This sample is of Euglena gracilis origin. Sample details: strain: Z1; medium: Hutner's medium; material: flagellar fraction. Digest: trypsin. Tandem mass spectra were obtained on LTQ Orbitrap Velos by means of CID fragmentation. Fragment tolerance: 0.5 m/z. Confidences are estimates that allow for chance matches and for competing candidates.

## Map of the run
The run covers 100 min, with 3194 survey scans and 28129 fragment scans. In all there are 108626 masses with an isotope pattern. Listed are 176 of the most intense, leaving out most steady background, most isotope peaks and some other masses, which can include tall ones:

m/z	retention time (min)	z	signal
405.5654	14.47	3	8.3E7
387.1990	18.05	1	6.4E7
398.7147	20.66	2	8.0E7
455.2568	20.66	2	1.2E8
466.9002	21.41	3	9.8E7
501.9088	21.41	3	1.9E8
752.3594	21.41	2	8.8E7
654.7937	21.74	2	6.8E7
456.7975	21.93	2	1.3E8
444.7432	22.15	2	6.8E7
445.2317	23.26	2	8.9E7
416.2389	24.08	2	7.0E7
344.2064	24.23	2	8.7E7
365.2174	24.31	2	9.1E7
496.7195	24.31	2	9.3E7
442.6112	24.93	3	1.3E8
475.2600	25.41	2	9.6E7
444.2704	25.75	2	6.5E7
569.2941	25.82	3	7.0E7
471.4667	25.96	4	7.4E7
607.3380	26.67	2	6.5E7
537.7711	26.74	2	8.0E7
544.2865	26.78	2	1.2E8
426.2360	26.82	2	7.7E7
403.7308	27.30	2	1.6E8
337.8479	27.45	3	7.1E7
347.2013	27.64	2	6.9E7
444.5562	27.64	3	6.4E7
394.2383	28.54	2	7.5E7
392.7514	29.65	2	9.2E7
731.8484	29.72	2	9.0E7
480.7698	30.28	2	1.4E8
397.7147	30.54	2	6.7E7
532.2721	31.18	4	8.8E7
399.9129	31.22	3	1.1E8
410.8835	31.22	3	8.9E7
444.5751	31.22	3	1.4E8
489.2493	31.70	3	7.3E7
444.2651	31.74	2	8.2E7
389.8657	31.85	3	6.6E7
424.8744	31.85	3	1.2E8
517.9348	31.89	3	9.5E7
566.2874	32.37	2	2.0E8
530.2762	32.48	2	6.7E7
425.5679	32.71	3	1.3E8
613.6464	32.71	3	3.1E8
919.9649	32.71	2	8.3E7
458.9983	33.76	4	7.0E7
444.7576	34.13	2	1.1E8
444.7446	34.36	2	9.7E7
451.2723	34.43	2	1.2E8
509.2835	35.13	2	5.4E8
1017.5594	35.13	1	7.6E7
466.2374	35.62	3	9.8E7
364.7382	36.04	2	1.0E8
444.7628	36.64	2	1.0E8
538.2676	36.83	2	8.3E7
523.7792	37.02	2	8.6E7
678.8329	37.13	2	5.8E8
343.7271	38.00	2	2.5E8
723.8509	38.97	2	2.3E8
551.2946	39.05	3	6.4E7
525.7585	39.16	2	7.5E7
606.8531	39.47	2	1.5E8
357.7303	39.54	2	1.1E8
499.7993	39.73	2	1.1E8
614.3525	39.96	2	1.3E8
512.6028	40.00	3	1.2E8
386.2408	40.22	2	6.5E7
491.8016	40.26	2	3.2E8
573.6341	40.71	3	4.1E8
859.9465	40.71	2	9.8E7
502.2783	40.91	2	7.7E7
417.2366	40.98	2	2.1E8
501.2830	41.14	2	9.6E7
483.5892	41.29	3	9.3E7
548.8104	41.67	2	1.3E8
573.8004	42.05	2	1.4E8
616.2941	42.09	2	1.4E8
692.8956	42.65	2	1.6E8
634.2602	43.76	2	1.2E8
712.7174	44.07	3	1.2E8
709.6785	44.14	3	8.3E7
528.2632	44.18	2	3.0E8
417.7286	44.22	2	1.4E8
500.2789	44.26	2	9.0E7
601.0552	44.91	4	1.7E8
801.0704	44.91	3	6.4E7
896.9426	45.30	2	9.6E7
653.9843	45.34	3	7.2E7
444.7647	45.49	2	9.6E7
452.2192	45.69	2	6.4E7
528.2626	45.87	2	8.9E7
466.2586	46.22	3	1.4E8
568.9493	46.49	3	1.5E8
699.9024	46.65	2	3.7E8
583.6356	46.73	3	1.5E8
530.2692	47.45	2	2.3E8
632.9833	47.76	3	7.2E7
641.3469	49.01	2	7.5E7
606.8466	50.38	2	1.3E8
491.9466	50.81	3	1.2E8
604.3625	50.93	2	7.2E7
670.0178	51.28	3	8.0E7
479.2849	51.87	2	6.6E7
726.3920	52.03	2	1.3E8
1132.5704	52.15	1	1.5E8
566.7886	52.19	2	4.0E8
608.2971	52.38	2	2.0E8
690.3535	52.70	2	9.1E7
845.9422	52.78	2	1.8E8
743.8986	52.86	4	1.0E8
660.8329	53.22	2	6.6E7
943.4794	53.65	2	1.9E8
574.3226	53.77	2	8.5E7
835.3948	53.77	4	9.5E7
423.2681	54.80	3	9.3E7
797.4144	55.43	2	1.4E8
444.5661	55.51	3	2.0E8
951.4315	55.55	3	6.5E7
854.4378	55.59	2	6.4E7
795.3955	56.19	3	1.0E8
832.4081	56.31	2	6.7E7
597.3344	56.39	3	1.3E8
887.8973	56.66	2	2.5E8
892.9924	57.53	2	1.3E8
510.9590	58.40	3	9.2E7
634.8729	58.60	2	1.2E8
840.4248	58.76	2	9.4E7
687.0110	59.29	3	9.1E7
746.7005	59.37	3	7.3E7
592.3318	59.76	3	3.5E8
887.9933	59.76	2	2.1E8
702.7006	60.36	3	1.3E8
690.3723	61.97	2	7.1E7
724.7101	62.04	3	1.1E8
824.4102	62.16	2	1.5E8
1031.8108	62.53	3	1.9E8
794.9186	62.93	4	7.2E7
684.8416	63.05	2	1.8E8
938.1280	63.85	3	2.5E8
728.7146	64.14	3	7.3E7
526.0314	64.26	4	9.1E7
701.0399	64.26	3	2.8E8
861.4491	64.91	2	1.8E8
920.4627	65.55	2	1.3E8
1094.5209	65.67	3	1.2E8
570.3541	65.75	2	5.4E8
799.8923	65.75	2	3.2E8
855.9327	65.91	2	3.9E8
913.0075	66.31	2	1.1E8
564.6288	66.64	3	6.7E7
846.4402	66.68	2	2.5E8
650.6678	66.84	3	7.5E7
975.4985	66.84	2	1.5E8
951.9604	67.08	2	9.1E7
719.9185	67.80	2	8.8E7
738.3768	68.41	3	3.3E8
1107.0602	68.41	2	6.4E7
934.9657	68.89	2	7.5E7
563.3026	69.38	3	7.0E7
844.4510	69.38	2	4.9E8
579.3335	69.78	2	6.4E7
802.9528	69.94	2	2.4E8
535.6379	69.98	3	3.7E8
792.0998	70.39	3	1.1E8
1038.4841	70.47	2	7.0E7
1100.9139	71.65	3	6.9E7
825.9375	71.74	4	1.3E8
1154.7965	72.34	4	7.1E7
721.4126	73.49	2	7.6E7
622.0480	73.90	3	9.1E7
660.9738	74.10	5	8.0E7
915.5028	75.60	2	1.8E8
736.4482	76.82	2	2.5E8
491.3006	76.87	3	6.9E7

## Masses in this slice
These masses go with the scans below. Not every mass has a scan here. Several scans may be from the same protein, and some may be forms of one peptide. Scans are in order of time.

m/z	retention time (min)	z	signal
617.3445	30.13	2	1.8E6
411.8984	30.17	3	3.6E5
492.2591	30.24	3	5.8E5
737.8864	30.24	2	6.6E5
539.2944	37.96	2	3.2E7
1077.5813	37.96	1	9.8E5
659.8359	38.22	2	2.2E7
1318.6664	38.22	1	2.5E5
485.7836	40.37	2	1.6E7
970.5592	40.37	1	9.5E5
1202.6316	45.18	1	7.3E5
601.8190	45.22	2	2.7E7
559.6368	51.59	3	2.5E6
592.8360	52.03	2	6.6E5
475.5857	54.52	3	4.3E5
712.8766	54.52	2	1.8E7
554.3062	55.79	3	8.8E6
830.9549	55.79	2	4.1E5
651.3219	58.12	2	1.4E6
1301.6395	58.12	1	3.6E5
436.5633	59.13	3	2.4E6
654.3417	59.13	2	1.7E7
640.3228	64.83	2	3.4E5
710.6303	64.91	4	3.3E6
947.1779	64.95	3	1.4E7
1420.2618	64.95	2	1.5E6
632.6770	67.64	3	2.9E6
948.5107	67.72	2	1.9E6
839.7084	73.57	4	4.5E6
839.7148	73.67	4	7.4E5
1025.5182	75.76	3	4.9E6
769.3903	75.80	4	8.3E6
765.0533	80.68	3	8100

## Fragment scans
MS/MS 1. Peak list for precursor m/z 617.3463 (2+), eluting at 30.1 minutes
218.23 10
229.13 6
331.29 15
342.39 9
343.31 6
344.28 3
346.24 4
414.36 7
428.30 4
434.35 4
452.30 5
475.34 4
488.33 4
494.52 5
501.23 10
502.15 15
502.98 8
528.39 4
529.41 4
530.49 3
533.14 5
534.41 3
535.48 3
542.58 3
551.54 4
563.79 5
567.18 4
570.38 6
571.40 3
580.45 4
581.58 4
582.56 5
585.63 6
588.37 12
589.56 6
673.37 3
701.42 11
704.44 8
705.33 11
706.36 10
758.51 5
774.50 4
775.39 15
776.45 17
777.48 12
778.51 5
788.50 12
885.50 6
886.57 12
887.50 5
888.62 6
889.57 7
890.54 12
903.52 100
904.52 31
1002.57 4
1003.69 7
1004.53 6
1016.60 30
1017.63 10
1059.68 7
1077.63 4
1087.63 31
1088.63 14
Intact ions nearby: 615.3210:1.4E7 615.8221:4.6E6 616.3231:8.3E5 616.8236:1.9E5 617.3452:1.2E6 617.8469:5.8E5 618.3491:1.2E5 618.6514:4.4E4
Fragment matches:
ion	m/z
y2+	218.23
y3+	331.29
b3+	343.31
b4+	414.36
y4-H2O+	428.30
b5+	501.23
b6-H2O+	570.38
b6+	588.37
b6+ isotope	589.56
b7+	701.42
b8+	788.50
b9-H2O+	885.50
b9-NH3+	886.57
b9-NH3+ isotope	887.50
b9+	903.52
b9+ isotope	904.52
b10+	1016.60
b10+ isotope	1017.63
y11+	1077.63
b11+	1087.63
b11+ isotope	1088.63
Peptide call: RVSASSLSDIAK
Conf.: 99%

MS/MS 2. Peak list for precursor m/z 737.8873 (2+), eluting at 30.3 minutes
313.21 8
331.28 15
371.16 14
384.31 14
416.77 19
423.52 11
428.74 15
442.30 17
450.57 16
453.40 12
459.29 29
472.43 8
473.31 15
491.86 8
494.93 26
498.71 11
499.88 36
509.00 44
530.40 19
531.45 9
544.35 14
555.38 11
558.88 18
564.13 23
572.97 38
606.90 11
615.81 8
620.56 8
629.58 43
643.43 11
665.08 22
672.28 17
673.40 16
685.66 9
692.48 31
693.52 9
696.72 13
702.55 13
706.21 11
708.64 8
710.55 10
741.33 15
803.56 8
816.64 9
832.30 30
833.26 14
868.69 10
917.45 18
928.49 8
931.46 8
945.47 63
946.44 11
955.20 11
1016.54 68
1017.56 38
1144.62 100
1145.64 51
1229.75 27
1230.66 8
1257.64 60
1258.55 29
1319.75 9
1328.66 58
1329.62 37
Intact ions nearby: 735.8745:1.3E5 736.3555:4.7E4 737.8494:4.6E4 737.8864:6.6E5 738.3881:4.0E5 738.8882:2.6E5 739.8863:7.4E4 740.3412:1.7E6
Fragment matches:
ion	m/z
y3-H2O+	313.21
y3+	331.28
b3+	384.31
y4-NH3+	442.30
y4+	459.29
b8++	509.00
y5+	530.40
y5+ isotope	531.45
b4+	544.35
b9++	572.97
b10-H2O++	620.56
b10++	629.58
y6+	643.43
b5+	672.28
y7+	803.56
b6+	832.30
b6+ isotope	833.26
a7+	917.45
b7-NH3+	928.49
y8+	931.46
b7+	945.47
b7+ isotope	946.44
b8+	1016.54
b8+ isotope	1017.56
b9+	1144.62
b9+ isotope	1145.64
b10+	1257.64
b10+ isotope	1258.55
b11+	1328.66
b11+ isotope	1329.62
Peptide call: RQVC[Carbamidomethyl]QC[Carbamidomethyl]LAQIAK
Conf.: 99%

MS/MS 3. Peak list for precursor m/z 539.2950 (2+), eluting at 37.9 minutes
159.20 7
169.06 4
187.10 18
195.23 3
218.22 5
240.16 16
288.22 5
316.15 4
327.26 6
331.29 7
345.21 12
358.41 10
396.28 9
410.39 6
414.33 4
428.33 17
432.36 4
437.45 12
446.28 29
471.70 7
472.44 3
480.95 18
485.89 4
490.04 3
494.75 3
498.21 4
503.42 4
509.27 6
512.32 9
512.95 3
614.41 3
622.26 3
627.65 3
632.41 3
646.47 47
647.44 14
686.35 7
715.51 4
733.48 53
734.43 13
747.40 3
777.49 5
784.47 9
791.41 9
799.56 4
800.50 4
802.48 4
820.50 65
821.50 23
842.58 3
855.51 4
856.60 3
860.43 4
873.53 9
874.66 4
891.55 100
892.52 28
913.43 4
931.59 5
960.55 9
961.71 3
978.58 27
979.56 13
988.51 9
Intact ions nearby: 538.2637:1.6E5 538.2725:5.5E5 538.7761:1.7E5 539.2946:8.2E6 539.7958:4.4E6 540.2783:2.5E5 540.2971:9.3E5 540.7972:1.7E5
Relative to scan 1, this peptide measures about 156.10 Da lighter. Recurring here: scan 1's y2+ and y3+. Shifted by that mass: scan 1's b3+ to 187.10 (b2+ here), b5+ to 345.21 (b4+ here), b6+ to 432.36 (b5+ here), b8+ to 632.41 (b7+ here), b9+ to 747.40 (b8+ here).
Fragment matches:
ion	m/z
a2+	159.20
b2-H2O+	169.06
b2+	187.10
y2+	218.22
b3-H2O+	240.16
b4-H2O+	327.26
y3+	331.29
b4+	345.21
y7-H2O++	358.41
b5-H2O+	414.33
y4-H2O+	428.33
b5+	432.36
y9-H2O++	437.45
y4+	446.28
y10-H2O++	480.95
b7-H2O+	614.41
b7+	632.41
y6+	646.47
y6+ isotope	647.44
y7-H2O+	715.51
y7+	733.48
y7+ isotope	734.43
b8+	747.40
y8-H2O+	802.48
y8+	820.50
y8+ isotope	821.50
b9+	860.43
y9-H2O+	873.53
y9-H2O+ isotope	874.66
y9+	891.55
y9+ isotope	892.52
b10-H2O+	913.43
b10+	931.59
y10-H2O+	960.55
y10-H2O+ isotope	961.71
y10+	978.58
y10+ isotope	979.56
Peptide call: VSASSLSDIAK
Conf.: 99%

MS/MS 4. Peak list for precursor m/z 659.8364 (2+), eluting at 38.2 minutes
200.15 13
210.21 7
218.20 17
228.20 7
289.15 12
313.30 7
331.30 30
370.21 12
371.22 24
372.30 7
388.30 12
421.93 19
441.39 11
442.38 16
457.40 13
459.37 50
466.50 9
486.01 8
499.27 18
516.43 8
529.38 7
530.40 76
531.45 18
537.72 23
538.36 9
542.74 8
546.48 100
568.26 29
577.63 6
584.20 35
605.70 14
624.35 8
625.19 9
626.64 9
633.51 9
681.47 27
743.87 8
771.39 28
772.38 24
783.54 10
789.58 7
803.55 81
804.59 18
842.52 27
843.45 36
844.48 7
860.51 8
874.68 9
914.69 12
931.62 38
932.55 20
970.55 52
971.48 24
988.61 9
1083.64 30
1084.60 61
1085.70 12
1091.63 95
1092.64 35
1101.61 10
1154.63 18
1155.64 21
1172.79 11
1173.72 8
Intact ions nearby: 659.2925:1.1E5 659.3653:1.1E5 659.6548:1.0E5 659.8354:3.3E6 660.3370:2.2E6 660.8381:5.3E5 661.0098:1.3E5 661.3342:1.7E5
Relative to scan 2, the neutral mass is about 156.10 Da lighter. Shared peaks include that scan's y3+, y4+, y5+, y7+ and y8+. Shifted by that mass: that scan's b3+ to 228.20 (b2+ here), b4+ to 388.30 (b3+ here), b5+ to 516.43 (b4+ here), b7+ to 789.58 (b6+ here), b8+ to 860.51 (b7+ here).
Fragment matches:
ion	m/z
a2+ or y2-H2O+	200.15
b2-H2O+	210.21
y2+	218.20
b2+	228.20
y3-H2O+	313.30
y3+	331.30
b3-H2O+	370.21
b3-NH3+	371.22
b3-NH3+ isotope	372.30
b3+	388.30
y4-H2O+	441.39
y4-NH3+	442.38
y4+	459.37
y8++	466.50
b4-NH3+	499.27
b4+	516.43
y5+	530.40
y5+ isotope	531.45
y9++	546.48
b6-H2O+	771.39
b6+	789.58
y7+	803.55
y7+ isotope	804.59
b7-H2O+	842.52
b7-NH3+	843.45
b7-NH3+ isotope	844.48
b7+	860.51
y8+	931.62
y8+ isotope	932.55
b8-H2O+	970.55
b8+	988.61
b9-H2O+	1083.64
b9-NH3+	1084.60
b9-NH3+ isotope	1085.70
y9+	1091.63
y9+ isotope	1092.64
b9+	1101.61
b10-H2O+	1154.63
b10-NH3+	1155.64
Peptide call: QVC[Carbamidomethyl]QC[Carbamidomethyl]LAQIAK
Conf.: 99%

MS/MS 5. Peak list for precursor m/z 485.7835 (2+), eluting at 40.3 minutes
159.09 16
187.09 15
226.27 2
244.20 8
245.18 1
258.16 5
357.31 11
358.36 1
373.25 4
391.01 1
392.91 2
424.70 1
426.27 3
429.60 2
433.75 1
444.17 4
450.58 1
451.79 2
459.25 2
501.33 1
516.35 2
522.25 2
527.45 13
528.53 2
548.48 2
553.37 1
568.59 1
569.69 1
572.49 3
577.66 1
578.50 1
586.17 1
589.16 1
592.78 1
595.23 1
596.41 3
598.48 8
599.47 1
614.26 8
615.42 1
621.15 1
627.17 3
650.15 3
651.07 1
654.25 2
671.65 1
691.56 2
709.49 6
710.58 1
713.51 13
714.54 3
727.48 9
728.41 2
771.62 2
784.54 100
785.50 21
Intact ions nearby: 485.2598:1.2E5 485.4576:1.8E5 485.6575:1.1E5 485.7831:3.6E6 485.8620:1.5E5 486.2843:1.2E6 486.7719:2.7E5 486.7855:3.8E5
Fragment matches:
ion	m/z
a2+	159.09
b2+	187.09
y2+	244.20
b3+	258.16
y3+	357.31
y3+ isotope	358.36
b4+	373.25
b5-H2O+	426.27
b5+	444.17
y5+	527.45
y5+ isotope	528.53
b7-H2O+	596.41
y6+	598.48
y6+ isotope	599.47
b7+	614.26
b7+ isotope	615.42
b8-H2O+	709.49
b8-H2O+ isotope	710.58
y7+	713.51
y7+ isotope	714.54
b8+	727.48
b8+ isotope	728.41
y8+	784.54
y8+ isotope	785.50
Peptide call: SVADAGILPK
Conf.: 99%

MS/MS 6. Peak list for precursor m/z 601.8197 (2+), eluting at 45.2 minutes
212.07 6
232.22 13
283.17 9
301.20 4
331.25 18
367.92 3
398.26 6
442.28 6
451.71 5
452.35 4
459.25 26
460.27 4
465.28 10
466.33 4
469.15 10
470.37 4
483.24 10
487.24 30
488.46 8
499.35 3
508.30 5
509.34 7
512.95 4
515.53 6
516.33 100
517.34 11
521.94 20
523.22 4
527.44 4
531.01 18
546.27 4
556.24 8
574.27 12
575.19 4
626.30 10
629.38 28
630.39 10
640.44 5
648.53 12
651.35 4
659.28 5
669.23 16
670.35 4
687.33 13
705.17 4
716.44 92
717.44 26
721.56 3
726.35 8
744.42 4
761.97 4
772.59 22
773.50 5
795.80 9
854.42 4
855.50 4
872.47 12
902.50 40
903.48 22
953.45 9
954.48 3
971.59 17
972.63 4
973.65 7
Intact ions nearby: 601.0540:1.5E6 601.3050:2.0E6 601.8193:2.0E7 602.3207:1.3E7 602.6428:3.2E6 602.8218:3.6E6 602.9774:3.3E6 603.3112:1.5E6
Fragment matches:
ion	m/z
b3-H2O+	212.07
y2+	232.22
b4-H2O+	283.17
b4+	301.20
y3+	331.25
y4-NH3+	442.28
y4+	459.25
y4+ isotope	460.27
b5-H2O+	469.15
b5+	487.24
y5-NH3+	499.35
y5+	516.33
y5+ isotope	517.34
y10-H2O++	521.94
y10++	531.01
a6+	546.27
b6-H2O+	556.24
b6+	574.27
b6+ isotope	575.19
y6+	629.38
y6+ isotope	630.39
b7+	687.33
y7+	716.44
y7+ isotope	717.44
b8-H2O+	726.35
b8+	744.42
b9-H2O+	854.42
b9+	872.47
y8+	902.50
y8+ isotope	903.48
b10-H2O+	953.45
b10+	971.59
b10+ isotope	972.63
y9+	973.65
Peptide call: AASAWSLGQVGR
Conf.: 99%

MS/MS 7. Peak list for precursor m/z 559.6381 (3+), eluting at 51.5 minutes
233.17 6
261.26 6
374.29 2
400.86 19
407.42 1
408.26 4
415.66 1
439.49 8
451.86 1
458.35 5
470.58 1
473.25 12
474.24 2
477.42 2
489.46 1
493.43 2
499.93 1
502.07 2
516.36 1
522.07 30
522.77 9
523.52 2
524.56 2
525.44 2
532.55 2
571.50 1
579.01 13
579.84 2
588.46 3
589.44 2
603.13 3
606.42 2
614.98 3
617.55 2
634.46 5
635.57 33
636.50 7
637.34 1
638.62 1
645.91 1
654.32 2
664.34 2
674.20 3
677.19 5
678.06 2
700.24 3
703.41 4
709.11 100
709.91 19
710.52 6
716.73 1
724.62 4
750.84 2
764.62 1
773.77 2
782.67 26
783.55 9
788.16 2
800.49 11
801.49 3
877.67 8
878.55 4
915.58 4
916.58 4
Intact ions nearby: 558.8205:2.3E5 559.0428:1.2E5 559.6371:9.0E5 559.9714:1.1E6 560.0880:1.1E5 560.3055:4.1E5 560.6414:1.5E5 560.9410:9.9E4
Fragment matches:
ion	m/z
a2+	233.17
b2+	261.26
y3+	374.29
y7++	400.86
b3+	408.26
b7++	439.49
y8++	458.35
y4+ or y12+++	473.25
y13+++ or y9++	522.07
y10++	579.01
y5+	588.46
b5+	634.46
y11++	635.57
y6+	703.41
y12++	709.11
y13++	782.67
y7+	800.49
y7+ isotope	801.49
b7+	877.67
b7+ isotope	878.55
y8+	915.58
Peptide call: IFM[Oxidation]LLKDPDDVVQK
Conf.: 99%

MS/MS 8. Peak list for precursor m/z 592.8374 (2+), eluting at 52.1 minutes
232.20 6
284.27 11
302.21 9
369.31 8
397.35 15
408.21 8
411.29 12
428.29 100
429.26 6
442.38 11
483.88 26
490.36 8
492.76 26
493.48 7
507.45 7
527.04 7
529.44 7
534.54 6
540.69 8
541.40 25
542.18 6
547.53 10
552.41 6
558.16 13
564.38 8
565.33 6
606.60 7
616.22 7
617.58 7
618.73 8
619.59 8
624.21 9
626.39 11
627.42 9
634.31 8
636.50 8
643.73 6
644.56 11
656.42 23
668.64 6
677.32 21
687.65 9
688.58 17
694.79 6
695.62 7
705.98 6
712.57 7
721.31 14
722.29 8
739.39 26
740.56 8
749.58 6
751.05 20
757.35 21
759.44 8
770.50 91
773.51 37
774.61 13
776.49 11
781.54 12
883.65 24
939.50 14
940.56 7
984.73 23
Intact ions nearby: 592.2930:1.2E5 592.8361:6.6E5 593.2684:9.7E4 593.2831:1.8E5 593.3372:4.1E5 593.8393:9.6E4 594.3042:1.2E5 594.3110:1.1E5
Fragment matches:
ion	m/z
y2+	232.20
b3-H2O+	284.27
b3+	302.21
b4-H2O+	397.35
y4-NH3+	411.29
y4+	428.29
y4+ isotope	429.26
y8++	442.38
y9++	492.76
b5+	529.44
y5+	541.40
b6-H2O+	626.39
b6+	644.56
y6+	656.42
b7-H2O+	739.39
b7-H2O+ isotope	740.56
b7+	757.35
y7+	770.50
y8+	883.65
y9+	984.73
Peptide call: SLTINDLPVGR
Conf.: 99%

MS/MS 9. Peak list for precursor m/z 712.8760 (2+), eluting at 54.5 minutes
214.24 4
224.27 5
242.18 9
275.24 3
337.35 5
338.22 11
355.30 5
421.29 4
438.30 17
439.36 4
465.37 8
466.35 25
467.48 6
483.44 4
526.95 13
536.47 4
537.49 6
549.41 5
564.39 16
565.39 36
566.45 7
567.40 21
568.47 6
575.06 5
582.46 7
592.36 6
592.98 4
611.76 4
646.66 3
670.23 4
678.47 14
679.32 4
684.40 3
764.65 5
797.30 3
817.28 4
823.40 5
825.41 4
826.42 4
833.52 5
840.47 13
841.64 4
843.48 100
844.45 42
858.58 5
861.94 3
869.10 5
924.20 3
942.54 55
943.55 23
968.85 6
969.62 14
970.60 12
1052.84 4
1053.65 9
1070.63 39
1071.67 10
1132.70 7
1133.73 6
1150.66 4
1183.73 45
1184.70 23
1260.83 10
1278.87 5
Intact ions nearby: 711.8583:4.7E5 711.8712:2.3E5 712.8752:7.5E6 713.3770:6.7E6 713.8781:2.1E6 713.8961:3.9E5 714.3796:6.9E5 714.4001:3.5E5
Fragment matches:
ion	m/z
a2+	214.24
b2-H2O+	224.27
b2+	242.18
y2+	275.24
b3-H2O+	337.35
b3-NH3+	338.22
b3+	355.30
y3-NH3+	421.29
y3+	438.30
y3+ isotope	439.36
b4-H2O+	465.37
b4-NH3+	466.35
b4-NH3+ isotope	467.48
b4+	483.44
y8-H2O++	526.95
y4-H2O+	549.41
b5-H2O+	564.39
b5-NH3+	565.39
b5-NH3+ isotope	566.45
y4+	567.40
y4+ isotope	568.47
b5+	582.46
y9++	592.36
y5-H2O+	678.47
y6-H2O+	825.41
y6-NH3+	826.42
b7-H2O+	840.47
y6+	843.48
y6+ isotope	844.45
b7+	858.58
y7+	942.54
y7+ isotope	943.55
b8-H2O+	969.62
y8-NH3+	1053.65
y8+	1070.63
y8+ isotope	1071.67
b9-H2O+	1132.70
b9+	1150.66
y9+	1183.73
y9+ isotope	1184.70
b10-H2O+	1260.83
Peptide call: QIIQVFEEYQK
Conf.: 99%

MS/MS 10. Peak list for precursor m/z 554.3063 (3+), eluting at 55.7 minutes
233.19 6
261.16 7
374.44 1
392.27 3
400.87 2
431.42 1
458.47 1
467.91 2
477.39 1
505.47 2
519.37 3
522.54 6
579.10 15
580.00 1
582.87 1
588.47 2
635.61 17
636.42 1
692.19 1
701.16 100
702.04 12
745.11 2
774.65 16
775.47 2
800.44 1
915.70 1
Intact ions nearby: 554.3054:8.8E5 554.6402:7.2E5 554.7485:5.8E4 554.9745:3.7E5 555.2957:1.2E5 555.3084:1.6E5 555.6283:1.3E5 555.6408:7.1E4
Against scan 7, this peptide measures about 16.00 Da lighter. Recurring here: scan 7's b2+ and y10++. Moved by the same mass, divided by the ion's charge: that scan's b3+ to 392.27, y12++ to 701.16, y13++ to 774.65.
Fragment matches:
ion	m/z
a2+	233.19
b2+	261.16
b3+	392.27
b4+	505.47
y9++	522.54
y10++	579.10
y11++ or b11-H2O++	635.61
y12++	701.16
y13++	774.65
Peptide call: IFMLLKDPDDVVQK
Conf.: 99%

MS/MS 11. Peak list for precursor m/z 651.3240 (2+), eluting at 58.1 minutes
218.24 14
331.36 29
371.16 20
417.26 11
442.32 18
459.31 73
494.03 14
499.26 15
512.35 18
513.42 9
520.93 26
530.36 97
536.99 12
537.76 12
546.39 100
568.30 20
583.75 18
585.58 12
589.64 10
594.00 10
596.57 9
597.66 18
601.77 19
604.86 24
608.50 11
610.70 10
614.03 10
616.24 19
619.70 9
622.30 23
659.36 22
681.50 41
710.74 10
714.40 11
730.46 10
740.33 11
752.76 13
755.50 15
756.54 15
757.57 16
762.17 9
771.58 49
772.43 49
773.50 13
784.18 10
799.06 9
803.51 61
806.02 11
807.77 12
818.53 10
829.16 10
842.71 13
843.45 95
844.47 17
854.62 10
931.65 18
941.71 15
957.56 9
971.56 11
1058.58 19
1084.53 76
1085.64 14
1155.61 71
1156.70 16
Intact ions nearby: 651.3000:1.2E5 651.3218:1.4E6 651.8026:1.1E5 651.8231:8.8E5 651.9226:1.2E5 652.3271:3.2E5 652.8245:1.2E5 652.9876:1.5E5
Relative to scan 4, this peptide measures about 17.02 Da lighter. Recurring here: scan 4's y2+, y3+, y4+, y5+, y7+, y8+ and y9++. Shifted by that mass: that scan's b3+ to 371.16, b4+ to 499.26, b6+ to 772.43, b7+ to 843.45, b8+ to 971.56.
Fragment matches:
ion	m/z
y2+	218.24
y3+	331.36
b3+	371.16
y4-NH3+	442.32
y4+	459.31
b4+	499.26
y5+	530.36
y9++	546.39
b5+	659.36
b6+	772.43
b6+ isotope	773.50
y7+	803.51
b7+	843.45
b7+ isotope	844.47
y8+	931.65
b8+	971.56
b9+	1084.53
b9+ isotope	1085.64
b10+	1155.61
b10+ isotope	1156.70
Peptide call: [Gln->pyro-Glu]-QVC[Carbamidomethyl]QC[Carbamidomethyl]LAQIAK
Conf.: 99%

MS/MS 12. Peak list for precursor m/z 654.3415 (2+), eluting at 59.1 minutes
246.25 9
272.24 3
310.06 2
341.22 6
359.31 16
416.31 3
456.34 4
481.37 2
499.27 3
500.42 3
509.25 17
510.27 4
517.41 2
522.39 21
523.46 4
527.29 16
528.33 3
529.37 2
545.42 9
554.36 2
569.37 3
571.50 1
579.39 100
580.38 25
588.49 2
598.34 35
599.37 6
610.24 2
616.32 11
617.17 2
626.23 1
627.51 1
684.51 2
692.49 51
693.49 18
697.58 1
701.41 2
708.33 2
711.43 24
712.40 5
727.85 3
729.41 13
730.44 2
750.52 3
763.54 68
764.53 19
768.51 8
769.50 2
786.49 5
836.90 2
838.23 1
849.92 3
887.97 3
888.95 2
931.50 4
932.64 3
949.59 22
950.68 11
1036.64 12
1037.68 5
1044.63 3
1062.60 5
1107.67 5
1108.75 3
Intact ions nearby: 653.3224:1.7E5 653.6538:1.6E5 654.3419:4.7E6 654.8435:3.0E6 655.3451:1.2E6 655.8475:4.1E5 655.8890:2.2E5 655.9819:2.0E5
Fragment matches:
ion	m/z
y2+	246.25
b3+	272.24
y3+ or b4+	359.31
a5+	517.41
y4+	522.39
y4+ isotope	523.46
b5-H2O+	527.29
b5+ or y10-H2O++	545.42
y10++	554.36
y5+	579.39
y5+ isotope	580.38
b6-H2O+	598.34
b6+	616.32
b6+ isotope	617.17
y6+	692.49
y6+ isotope	693.49
b7-H2O+	711.43
b7-H2O+ isotope	712.40
b7+	729.41
b7+ isotope	730.44
y7+	763.54
y7+ isotope	764.53
b8-H2O+	768.51
b8-H2O+ isotope	769.50
b8+	786.49
b9-H2O+	931.50
y8+	949.59
y8+ isotope	950.68
y9+	1036.64
y9+ isotope	1037.68
b10-H2O+	1044.63
b10+	1062.60
y10+	1107.67
y10+ isotope	1108.75
Peptide call: EAASWALGYIAR
Conf.: 99%

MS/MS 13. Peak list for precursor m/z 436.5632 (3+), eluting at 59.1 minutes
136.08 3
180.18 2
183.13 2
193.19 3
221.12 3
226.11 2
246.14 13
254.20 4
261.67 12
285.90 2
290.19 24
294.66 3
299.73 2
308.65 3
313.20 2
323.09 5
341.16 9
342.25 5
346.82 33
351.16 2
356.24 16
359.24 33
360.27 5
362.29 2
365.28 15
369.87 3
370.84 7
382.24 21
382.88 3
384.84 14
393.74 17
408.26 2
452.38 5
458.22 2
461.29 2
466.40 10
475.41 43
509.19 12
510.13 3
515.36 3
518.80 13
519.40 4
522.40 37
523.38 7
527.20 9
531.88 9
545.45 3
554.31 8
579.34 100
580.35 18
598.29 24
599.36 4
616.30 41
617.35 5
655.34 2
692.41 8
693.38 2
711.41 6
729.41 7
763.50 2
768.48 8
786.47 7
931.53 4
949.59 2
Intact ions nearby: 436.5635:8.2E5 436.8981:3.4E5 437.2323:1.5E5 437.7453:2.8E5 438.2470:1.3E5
The same neutral mass as scan 12, in a different charge state and at about the same time. Shared peaks include scan 12's b7+, b8+, y2+, y4+, y5+, y6+, y7+ and y10++.
Fragment matches:
ion	m/z
Imm-Y	136.08
b2-H2O+	183.13
y2+	246.14
b3-H2O+	254.20
y4++	261.67
y5++	290.19
b6++	308.65
b4-H2O+	341.16
y6++	346.82
b7-H2O++	356.24
y3+	359.24
y3+ isotope	360.27
b7++	365.28
y7++	382.24
b8-H2O++	384.84
b8++	393.74
b9-H2O++ or y8-H2O++	466.40
y8++ or b9++	475.41
y9++	518.80
y4+	522.40
y4+ isotope	523.38
b5-H2O+	527.20
b10++	531.88
y10++	554.31
y5+	579.34
y5+ isotope	580.35
b6-H2O+	598.29
b6-H2O+ isotope	599.36
b6+	616.30
b6+ isotope	617.35
y6+	692.41
y6+ isotope	693.38
b7-H2O+	711.41
b7+	729.41
y7+	763.50
b8+	786.47
Peptide call: EAASWALGYIAR
Conf.: 99%

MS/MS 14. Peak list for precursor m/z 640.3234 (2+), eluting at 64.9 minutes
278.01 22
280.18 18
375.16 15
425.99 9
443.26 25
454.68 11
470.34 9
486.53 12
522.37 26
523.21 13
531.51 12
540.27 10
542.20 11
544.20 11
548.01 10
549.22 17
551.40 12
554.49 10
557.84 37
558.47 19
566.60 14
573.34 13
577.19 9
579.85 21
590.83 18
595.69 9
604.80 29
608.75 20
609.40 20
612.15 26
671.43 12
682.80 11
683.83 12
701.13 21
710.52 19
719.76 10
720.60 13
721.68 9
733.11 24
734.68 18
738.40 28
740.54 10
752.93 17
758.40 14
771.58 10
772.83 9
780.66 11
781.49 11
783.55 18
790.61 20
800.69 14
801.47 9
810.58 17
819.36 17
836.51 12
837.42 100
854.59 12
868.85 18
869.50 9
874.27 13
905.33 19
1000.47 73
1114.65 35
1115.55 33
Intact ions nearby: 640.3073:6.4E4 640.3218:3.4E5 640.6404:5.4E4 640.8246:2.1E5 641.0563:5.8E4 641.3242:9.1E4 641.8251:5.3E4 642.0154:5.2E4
Fragment matches:
ion	m/z
y2+	280.18
b3+	375.16
y3+	443.26
b4+	522.37
y4+	542.20
b9++	557.84
b5+	609.40
y5+	671.43
b6+	738.40
y6+	758.40
b7+	837.42
y7+	905.33
b8+	1000.47
b9+	1114.65
Peptide call: KFVFSEVYNF
Conf.: 99%

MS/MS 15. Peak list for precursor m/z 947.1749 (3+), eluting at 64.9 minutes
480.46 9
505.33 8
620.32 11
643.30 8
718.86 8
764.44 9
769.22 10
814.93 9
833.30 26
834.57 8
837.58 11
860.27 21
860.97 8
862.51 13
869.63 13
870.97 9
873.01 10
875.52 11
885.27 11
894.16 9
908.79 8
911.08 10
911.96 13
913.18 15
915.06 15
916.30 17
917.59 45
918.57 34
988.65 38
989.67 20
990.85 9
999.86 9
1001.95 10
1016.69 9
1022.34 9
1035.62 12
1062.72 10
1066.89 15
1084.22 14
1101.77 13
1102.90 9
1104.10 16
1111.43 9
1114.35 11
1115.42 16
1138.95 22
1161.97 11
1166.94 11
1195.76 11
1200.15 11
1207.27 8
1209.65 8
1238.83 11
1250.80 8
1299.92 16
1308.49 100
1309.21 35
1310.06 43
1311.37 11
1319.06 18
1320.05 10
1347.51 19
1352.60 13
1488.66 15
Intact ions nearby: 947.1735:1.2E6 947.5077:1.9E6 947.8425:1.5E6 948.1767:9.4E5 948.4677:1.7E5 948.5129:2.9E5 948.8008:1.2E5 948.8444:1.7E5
Fragment matches:
ion	m/z
y15++	769.22
y17++	833.30
b17-H2O++	860.97
b8+	862.51
y9+	917.59
y10+	988.65
y11+	1101.77
y11+ isotope	1102.90
y23++	1138.95
y12+	1238.83
y26++	1308.49
b26++	1319.06
b27++	1347.51
Peptide call: HSPELAQVVVDAGAINHLAPLITSSDGK
Conf.: 99%

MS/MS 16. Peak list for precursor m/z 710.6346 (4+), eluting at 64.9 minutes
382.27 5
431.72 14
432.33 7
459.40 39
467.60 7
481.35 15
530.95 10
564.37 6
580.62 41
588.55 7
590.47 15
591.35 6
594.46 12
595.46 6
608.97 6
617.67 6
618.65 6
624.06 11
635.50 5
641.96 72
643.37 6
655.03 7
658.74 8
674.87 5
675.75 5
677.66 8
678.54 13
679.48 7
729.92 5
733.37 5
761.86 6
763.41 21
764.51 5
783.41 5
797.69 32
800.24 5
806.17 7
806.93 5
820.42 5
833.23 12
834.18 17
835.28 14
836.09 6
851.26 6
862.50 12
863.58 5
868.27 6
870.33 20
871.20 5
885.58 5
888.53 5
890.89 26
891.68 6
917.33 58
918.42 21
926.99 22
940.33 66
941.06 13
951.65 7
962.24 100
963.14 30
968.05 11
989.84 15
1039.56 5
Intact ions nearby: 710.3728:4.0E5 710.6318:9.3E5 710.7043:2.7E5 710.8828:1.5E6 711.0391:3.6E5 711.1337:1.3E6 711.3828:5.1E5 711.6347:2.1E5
The same neutral mass as scan 15, at another charge and at about the same time. Recurring here: that scan's b8+, y9+ and y17++.
Fragment matches:
ion	m/z
b8++	431.72
y9++	459.40
b9++	481.35
b10++	530.95
b5+	564.37
b17+++	580.62
y6+	594.46
y6+ isotope	595.46
b12++	624.06
b6+	635.50
b19+++	641.96
b7+	763.41
b7+ isotope	764.51
y16++	797.69
y8+	820.42
y17++	833.23
b8+	862.50
b8+ isotope	863.58
b17++	870.33
y18++	890.89
y9+	917.33
y9+ isotope	918.42
y19++	940.33
b19++	962.24
y20++	989.84
Peptide call: HSPELAQVVVDAGAINHLAPLITSSDGK
Conf.: 99%

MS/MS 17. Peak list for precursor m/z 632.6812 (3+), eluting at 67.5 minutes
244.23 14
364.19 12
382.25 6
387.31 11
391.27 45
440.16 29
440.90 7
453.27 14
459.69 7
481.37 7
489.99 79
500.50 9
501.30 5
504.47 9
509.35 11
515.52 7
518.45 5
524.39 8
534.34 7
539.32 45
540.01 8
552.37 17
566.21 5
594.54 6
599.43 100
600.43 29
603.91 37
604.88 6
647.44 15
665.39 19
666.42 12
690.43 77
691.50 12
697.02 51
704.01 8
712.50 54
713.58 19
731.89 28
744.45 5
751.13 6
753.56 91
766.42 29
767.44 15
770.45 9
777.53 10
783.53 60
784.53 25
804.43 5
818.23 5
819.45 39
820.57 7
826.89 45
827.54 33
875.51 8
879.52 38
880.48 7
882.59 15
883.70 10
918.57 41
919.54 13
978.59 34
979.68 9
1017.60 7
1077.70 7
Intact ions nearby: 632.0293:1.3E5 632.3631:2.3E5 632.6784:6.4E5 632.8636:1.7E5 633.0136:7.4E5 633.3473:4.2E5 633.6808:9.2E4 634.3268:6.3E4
Fragment matches:
ion	m/z
y2+	244.23
y3+	391.27
b8++	440.16
b4+	453.27
y8++	459.69
b9++	489.99
y9-H2O++	500.50
y4+	504.47
y9++	509.35
b10++	539.32
b11++	603.91
y6+	690.43
y6+ isotope	691.50
b13++	697.02
b14-H2O++	744.45
b14++	753.56
b7+	766.42
b7+ isotope	767.44
y7+	819.45
y7+ isotope	820.57
b15++	826.89
b16++	875.51
b8+	879.52
b8+ isotope	880.48
y8+	918.57
y8+ isotope	919.54
b9+	978.59
b9+ isotope	979.68
y9+	1017.60
b10+	1077.70
Peptide call: HSVELAELVVEGEIFPK
Conf.: 99%

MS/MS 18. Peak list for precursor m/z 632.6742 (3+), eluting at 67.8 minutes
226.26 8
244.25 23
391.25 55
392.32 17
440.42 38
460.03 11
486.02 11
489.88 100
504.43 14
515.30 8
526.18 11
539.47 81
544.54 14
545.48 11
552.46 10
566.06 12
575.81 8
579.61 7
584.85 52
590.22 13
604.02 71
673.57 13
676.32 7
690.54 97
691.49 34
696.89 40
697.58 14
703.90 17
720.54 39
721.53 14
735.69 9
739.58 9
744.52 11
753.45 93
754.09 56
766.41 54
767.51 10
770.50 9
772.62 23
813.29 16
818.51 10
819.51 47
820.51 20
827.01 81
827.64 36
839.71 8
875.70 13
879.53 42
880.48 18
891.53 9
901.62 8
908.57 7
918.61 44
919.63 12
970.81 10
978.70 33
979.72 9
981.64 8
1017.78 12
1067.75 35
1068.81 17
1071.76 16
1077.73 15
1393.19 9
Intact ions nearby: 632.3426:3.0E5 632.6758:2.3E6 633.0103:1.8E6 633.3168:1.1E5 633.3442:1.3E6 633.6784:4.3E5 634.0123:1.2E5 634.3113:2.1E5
The same precursor as scan 17 and at about the same time. The peaks in common include scan 17's y2+, y3+, y4+, y6+, y7+, y8+, y8++ and y9+.
Fragment matches:
ion	m/z
y2-H2O+	226.26
y2+	244.25
y3+	391.25
y3+ isotope	392.32
b8++	440.42
y8++	460.03
b9++	489.88
y4+	504.43
b10++	539.47
y10++	566.06
b11++	604.02
y6+	690.54
y6+ isotope	691.49
b13++	696.89
b14-H2O++	744.52
b14++	753.45
b7+	766.41
b7+ isotope	767.51
y7+	819.51
y7+ isotope	820.51
b15++	827.01
b16++	875.70
b8+	879.53
b8+ isotope	880.48
y8-NH3+	901.62
y8+	918.61
y8+ isotope	919.63
b9+	978.70
b9+ isotope	979.72
y9+	1017.78
b10+	1077.73
Peptide call: HSVELAELVVEGEIFPK
Conf.: 99%

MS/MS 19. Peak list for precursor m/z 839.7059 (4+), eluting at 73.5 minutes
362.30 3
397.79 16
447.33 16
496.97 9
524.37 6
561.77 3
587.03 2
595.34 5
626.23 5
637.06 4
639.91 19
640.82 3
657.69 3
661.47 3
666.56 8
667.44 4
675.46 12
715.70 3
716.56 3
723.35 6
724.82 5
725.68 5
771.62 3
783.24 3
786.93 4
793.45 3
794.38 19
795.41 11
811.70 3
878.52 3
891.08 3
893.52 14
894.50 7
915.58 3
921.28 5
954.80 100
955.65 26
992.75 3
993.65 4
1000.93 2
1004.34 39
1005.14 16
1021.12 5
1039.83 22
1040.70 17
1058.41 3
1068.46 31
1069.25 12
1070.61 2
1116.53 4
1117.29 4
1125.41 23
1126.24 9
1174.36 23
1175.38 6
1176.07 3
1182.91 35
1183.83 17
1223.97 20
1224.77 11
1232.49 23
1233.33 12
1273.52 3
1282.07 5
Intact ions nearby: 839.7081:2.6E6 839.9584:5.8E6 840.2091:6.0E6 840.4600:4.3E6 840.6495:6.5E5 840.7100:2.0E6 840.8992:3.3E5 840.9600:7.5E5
Fragment matches:
ion	m/z
b7++	362.30
b8++	397.79
b9++	447.33
b10++	496.97
b5+	524.37
b6+	595.34
b13++	639.91
b14++	675.46
b7+	723.35
b15++	724.82
b8+	794.38
b8+ isotope	795.41
b9+	893.52
b9+ isotope	894.50
y16++	954.80
y17++	1004.34
y18++	1039.83
y19++	1068.46
y20++	1125.41
y21++	1182.91
y22++	1232.49
Peptide call: HSADLAQAVVDNGAVPLLVLC[Carbamidomethyl]VQEPELTLKR
Conf.: 90%

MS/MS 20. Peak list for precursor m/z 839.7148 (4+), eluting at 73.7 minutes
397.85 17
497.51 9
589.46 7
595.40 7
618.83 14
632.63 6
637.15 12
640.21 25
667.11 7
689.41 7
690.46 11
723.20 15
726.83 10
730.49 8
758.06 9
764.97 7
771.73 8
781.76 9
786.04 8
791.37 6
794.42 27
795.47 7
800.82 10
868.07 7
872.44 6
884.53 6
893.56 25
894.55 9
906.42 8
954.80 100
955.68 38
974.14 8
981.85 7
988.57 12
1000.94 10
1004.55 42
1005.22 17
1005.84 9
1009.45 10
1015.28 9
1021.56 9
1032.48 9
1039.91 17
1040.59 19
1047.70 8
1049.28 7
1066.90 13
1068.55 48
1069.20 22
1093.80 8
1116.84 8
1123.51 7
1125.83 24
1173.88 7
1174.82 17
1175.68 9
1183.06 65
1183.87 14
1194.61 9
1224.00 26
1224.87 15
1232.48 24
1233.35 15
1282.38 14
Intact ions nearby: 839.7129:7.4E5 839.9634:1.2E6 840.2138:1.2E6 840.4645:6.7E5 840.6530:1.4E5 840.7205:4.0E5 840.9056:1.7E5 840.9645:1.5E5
Same precursor as scan 19 and at about the same time. Recurring here: scan 19's b8++, b9+, y16++, y17++, y18++, y19++, y21++ and y22++.
Fragment matches:
ion	m/z
b8++	397.85
b6+	595.40
b7+	723.20
b8+	794.42
b8+ isotope	795.47
b9+	893.56
b9+ isotope	894.55
y15++	906.42
y16++	954.80
y17++	1004.55
y18++	1039.91
y19++	1068.55
y21-H2O++	1173.88
y21++	1183.06
y22++	1232.48
Peptide call: HSADLAQAVVDNGAVPLLVLC[Carbamidomethyl]VQEPELTLKR
Conf.: 90%

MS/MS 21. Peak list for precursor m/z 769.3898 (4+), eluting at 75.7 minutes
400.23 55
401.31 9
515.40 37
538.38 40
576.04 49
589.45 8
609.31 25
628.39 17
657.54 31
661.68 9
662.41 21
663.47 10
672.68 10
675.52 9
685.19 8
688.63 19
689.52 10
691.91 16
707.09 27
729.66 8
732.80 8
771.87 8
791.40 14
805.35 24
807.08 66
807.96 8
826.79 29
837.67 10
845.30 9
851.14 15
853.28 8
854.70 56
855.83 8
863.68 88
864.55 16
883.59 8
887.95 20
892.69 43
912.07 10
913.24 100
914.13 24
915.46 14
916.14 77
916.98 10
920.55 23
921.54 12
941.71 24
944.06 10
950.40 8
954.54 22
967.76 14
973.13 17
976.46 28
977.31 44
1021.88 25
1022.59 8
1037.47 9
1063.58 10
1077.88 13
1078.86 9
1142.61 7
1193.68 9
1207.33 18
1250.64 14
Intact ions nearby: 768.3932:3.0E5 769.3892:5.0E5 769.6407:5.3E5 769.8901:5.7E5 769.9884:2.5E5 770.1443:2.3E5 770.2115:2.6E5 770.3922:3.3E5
Fragment matches:
ion	m/z
y4+	400.23
y4+ isotope	401.31
y5+	515.40
b17+++	538.38
b18+++	576.04
b19+++	609.31
b14++	657.54
y6+	662.41
y6+ isotope	663.47
y12++ or b21-H2O+++	675.52
b15++	707.09
b16++	771.87
y7+	791.40
b24+++	805.35
b17++	807.08
b18++	863.68
b26+++	892.69
b19++	913.24
y8+	920.55
y8+ isotope	921.54
b20++	941.71
b28+++	944.06
b29+++	977.31
b21++	1021.88
b23++	1142.61
y10+	1193.68
b24++	1207.33
y11+	1250.64
Peptide call: HSPALAHAVVDSGAVEALVGC[Carbamidomethyl]LEEFDPGVK
Conf.: 99%

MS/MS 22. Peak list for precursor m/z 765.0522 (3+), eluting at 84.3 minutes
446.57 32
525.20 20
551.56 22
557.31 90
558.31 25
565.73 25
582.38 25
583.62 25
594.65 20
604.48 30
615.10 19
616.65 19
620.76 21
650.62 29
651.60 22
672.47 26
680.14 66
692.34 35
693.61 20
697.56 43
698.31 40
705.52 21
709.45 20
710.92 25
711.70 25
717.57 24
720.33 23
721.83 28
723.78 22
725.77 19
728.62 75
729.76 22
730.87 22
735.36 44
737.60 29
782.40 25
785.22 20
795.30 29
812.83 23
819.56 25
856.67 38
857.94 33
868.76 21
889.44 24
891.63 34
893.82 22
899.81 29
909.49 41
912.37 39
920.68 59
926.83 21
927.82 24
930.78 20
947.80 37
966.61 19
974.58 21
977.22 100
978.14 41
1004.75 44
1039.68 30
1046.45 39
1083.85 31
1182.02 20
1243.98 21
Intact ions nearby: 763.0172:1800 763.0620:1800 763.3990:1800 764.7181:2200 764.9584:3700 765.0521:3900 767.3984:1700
Fragment matches: no assignments
Peptide call: unknown

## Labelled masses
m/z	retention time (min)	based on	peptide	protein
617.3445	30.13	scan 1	RVSASSLSDIAK	Hypothetical central apparatus protein (E9NSF2)
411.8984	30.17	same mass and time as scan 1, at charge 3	RVSASSLSDIAK	Hypothetical central apparatus protein (E9NSF2)
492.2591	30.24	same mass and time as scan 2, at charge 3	RQVC[Carbamidomethyl]QC[Carbamidomethyl]LAQIAK	Hypothetical central apparatus protein (E9NSF2)
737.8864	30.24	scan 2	RQVC[Carbamidomethyl]QC[Carbamidomethyl]LAQIAK	Hypothetical central apparatus protein (E9NSF2)
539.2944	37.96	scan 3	VSASSLSDIAK	Hypothetical central apparatus protein (E9NSF2)
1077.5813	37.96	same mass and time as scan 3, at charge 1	VSASSLSDIAK	Hypothetical central apparatus protein (E9NSF2)
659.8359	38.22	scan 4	QVC[Carbamidomethyl]QC[Carbamidomethyl]LAQIAK	Hypothetical central apparatus protein (E9NSF2)
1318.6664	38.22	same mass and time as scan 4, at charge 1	QVC[Carbamidomethyl]QC[Carbamidomethyl]LAQIAK	Hypothetical central apparatus protein (E9NSF2)
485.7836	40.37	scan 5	SVADAGILPK	Hypothetical central apparatus protein (E9NSF2)
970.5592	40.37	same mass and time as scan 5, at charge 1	SVADAGILPK	Hypothetical central apparatus protein (E9NSF2)
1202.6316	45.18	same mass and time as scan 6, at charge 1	AASAWSLGQVGR	Hypothetical central apparatus protein (E9NSF2)
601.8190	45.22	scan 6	AASAWSLGQVGR	Hypothetical central apparatus protein (E9NSF2)
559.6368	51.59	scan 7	IFM[Oxidation]LLKDPDDVVQK	Hypothetical central apparatus protein (E9NSF2)
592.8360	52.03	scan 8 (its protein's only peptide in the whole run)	SLTINDLPVGR	prx3 (rests on one peptide)
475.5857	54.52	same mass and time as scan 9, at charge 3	QIIQVFEEYQK	Hypothetical central apparatus protein (E9NSF2)
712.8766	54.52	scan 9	QIIQVFEEYQK	Hypothetical central apparatus protein (E9NSF2)
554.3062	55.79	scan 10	IFMLLKDPDDVVQK	Hypothetical central apparatus protein (E9NSF2)
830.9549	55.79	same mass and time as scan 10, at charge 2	IFMLLKDPDDVVQK	Hypothetical central apparatus protein (E9NSF2)
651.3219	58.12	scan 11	[Gln->pyro-Glu]-QVC[Carbamidomethyl]QC[Carbamidomethyl]LAQIAK	Hypothetical central apparatus protein (E9NSF2)
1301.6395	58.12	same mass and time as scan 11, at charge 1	[Gln->pyro-Glu]-QVC[Carbamidomethyl]QC[Carbamidomethyl]LAQIAK	Hypothetical central apparatus protein (E9NSF2)
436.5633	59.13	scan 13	EAASWALGYIAR	Hypothetical central apparatus protein (E9NSF2)
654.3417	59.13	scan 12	EAASWALGYIAR	Hypothetical central apparatus protein (E9NSF2)
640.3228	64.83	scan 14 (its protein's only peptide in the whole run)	KFVFSEVYNF	60S large subunit ribosomal protein eL21 (A0A7L5NVR5) (rests on one peptide)
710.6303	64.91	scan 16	HSPELAQVVVDAGAINHLAPLITSSDGK	Hypothetical central apparatus protein (E9NSF2)
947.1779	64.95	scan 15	HSPELAQVVVDAGAINHLAPLITSSDGK	Hypothetical central apparatus protein (E9NSF2)
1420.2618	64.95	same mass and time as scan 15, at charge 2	HSPELAQVVVDAGAINHLAPLITSSDGK	Hypothetical central apparatus protein (E9NSF2)
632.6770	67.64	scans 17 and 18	HSVELAELVVEGEIFPK	Hypothetical central apparatus protein (E9NSF2)
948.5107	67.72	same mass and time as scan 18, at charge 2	HSVELAELVVEGEIFPK	Hypothetical central apparatus protein (E9NSF2)
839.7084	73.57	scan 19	HSADLAQAVVDNGAVPLLVLC[Carbamidomethyl]VQEPELTLKR	Hypothetical central apparatus protein (E9NSF2)
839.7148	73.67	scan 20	HSADLAQAVVDNGAVPLLVLC[Carbamidomethyl]VQEPELTLKR	Hypothetical central apparatus protein (E9NSF2)
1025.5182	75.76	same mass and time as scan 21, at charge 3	HSPALAHAVVDSGAVEALVGC[Carbamidomethyl]LEEFDPGVK	Hypothetical central apparatus protein (E9NSF2)
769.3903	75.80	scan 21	HSPALAHAVVDSGAVEALVGC[Carbamidomethyl]LEEFDPGVK	Hypothetical central apparatus protein (E9NSF2)
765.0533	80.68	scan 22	unknown	-

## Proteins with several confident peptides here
- Scans 1, 2, 3, 4, 5, 6, 7, 9, 10, 11, 12, 13, 15, 16, 17, 18, 19, 20 and 21: 13 peptides of Hypothetical central apparatus protein (E9NSF2, Euglena gracilis). These scans cover residues 4-14, 112-223, 226-268, 353-364 and 372-381 of its 387 residues.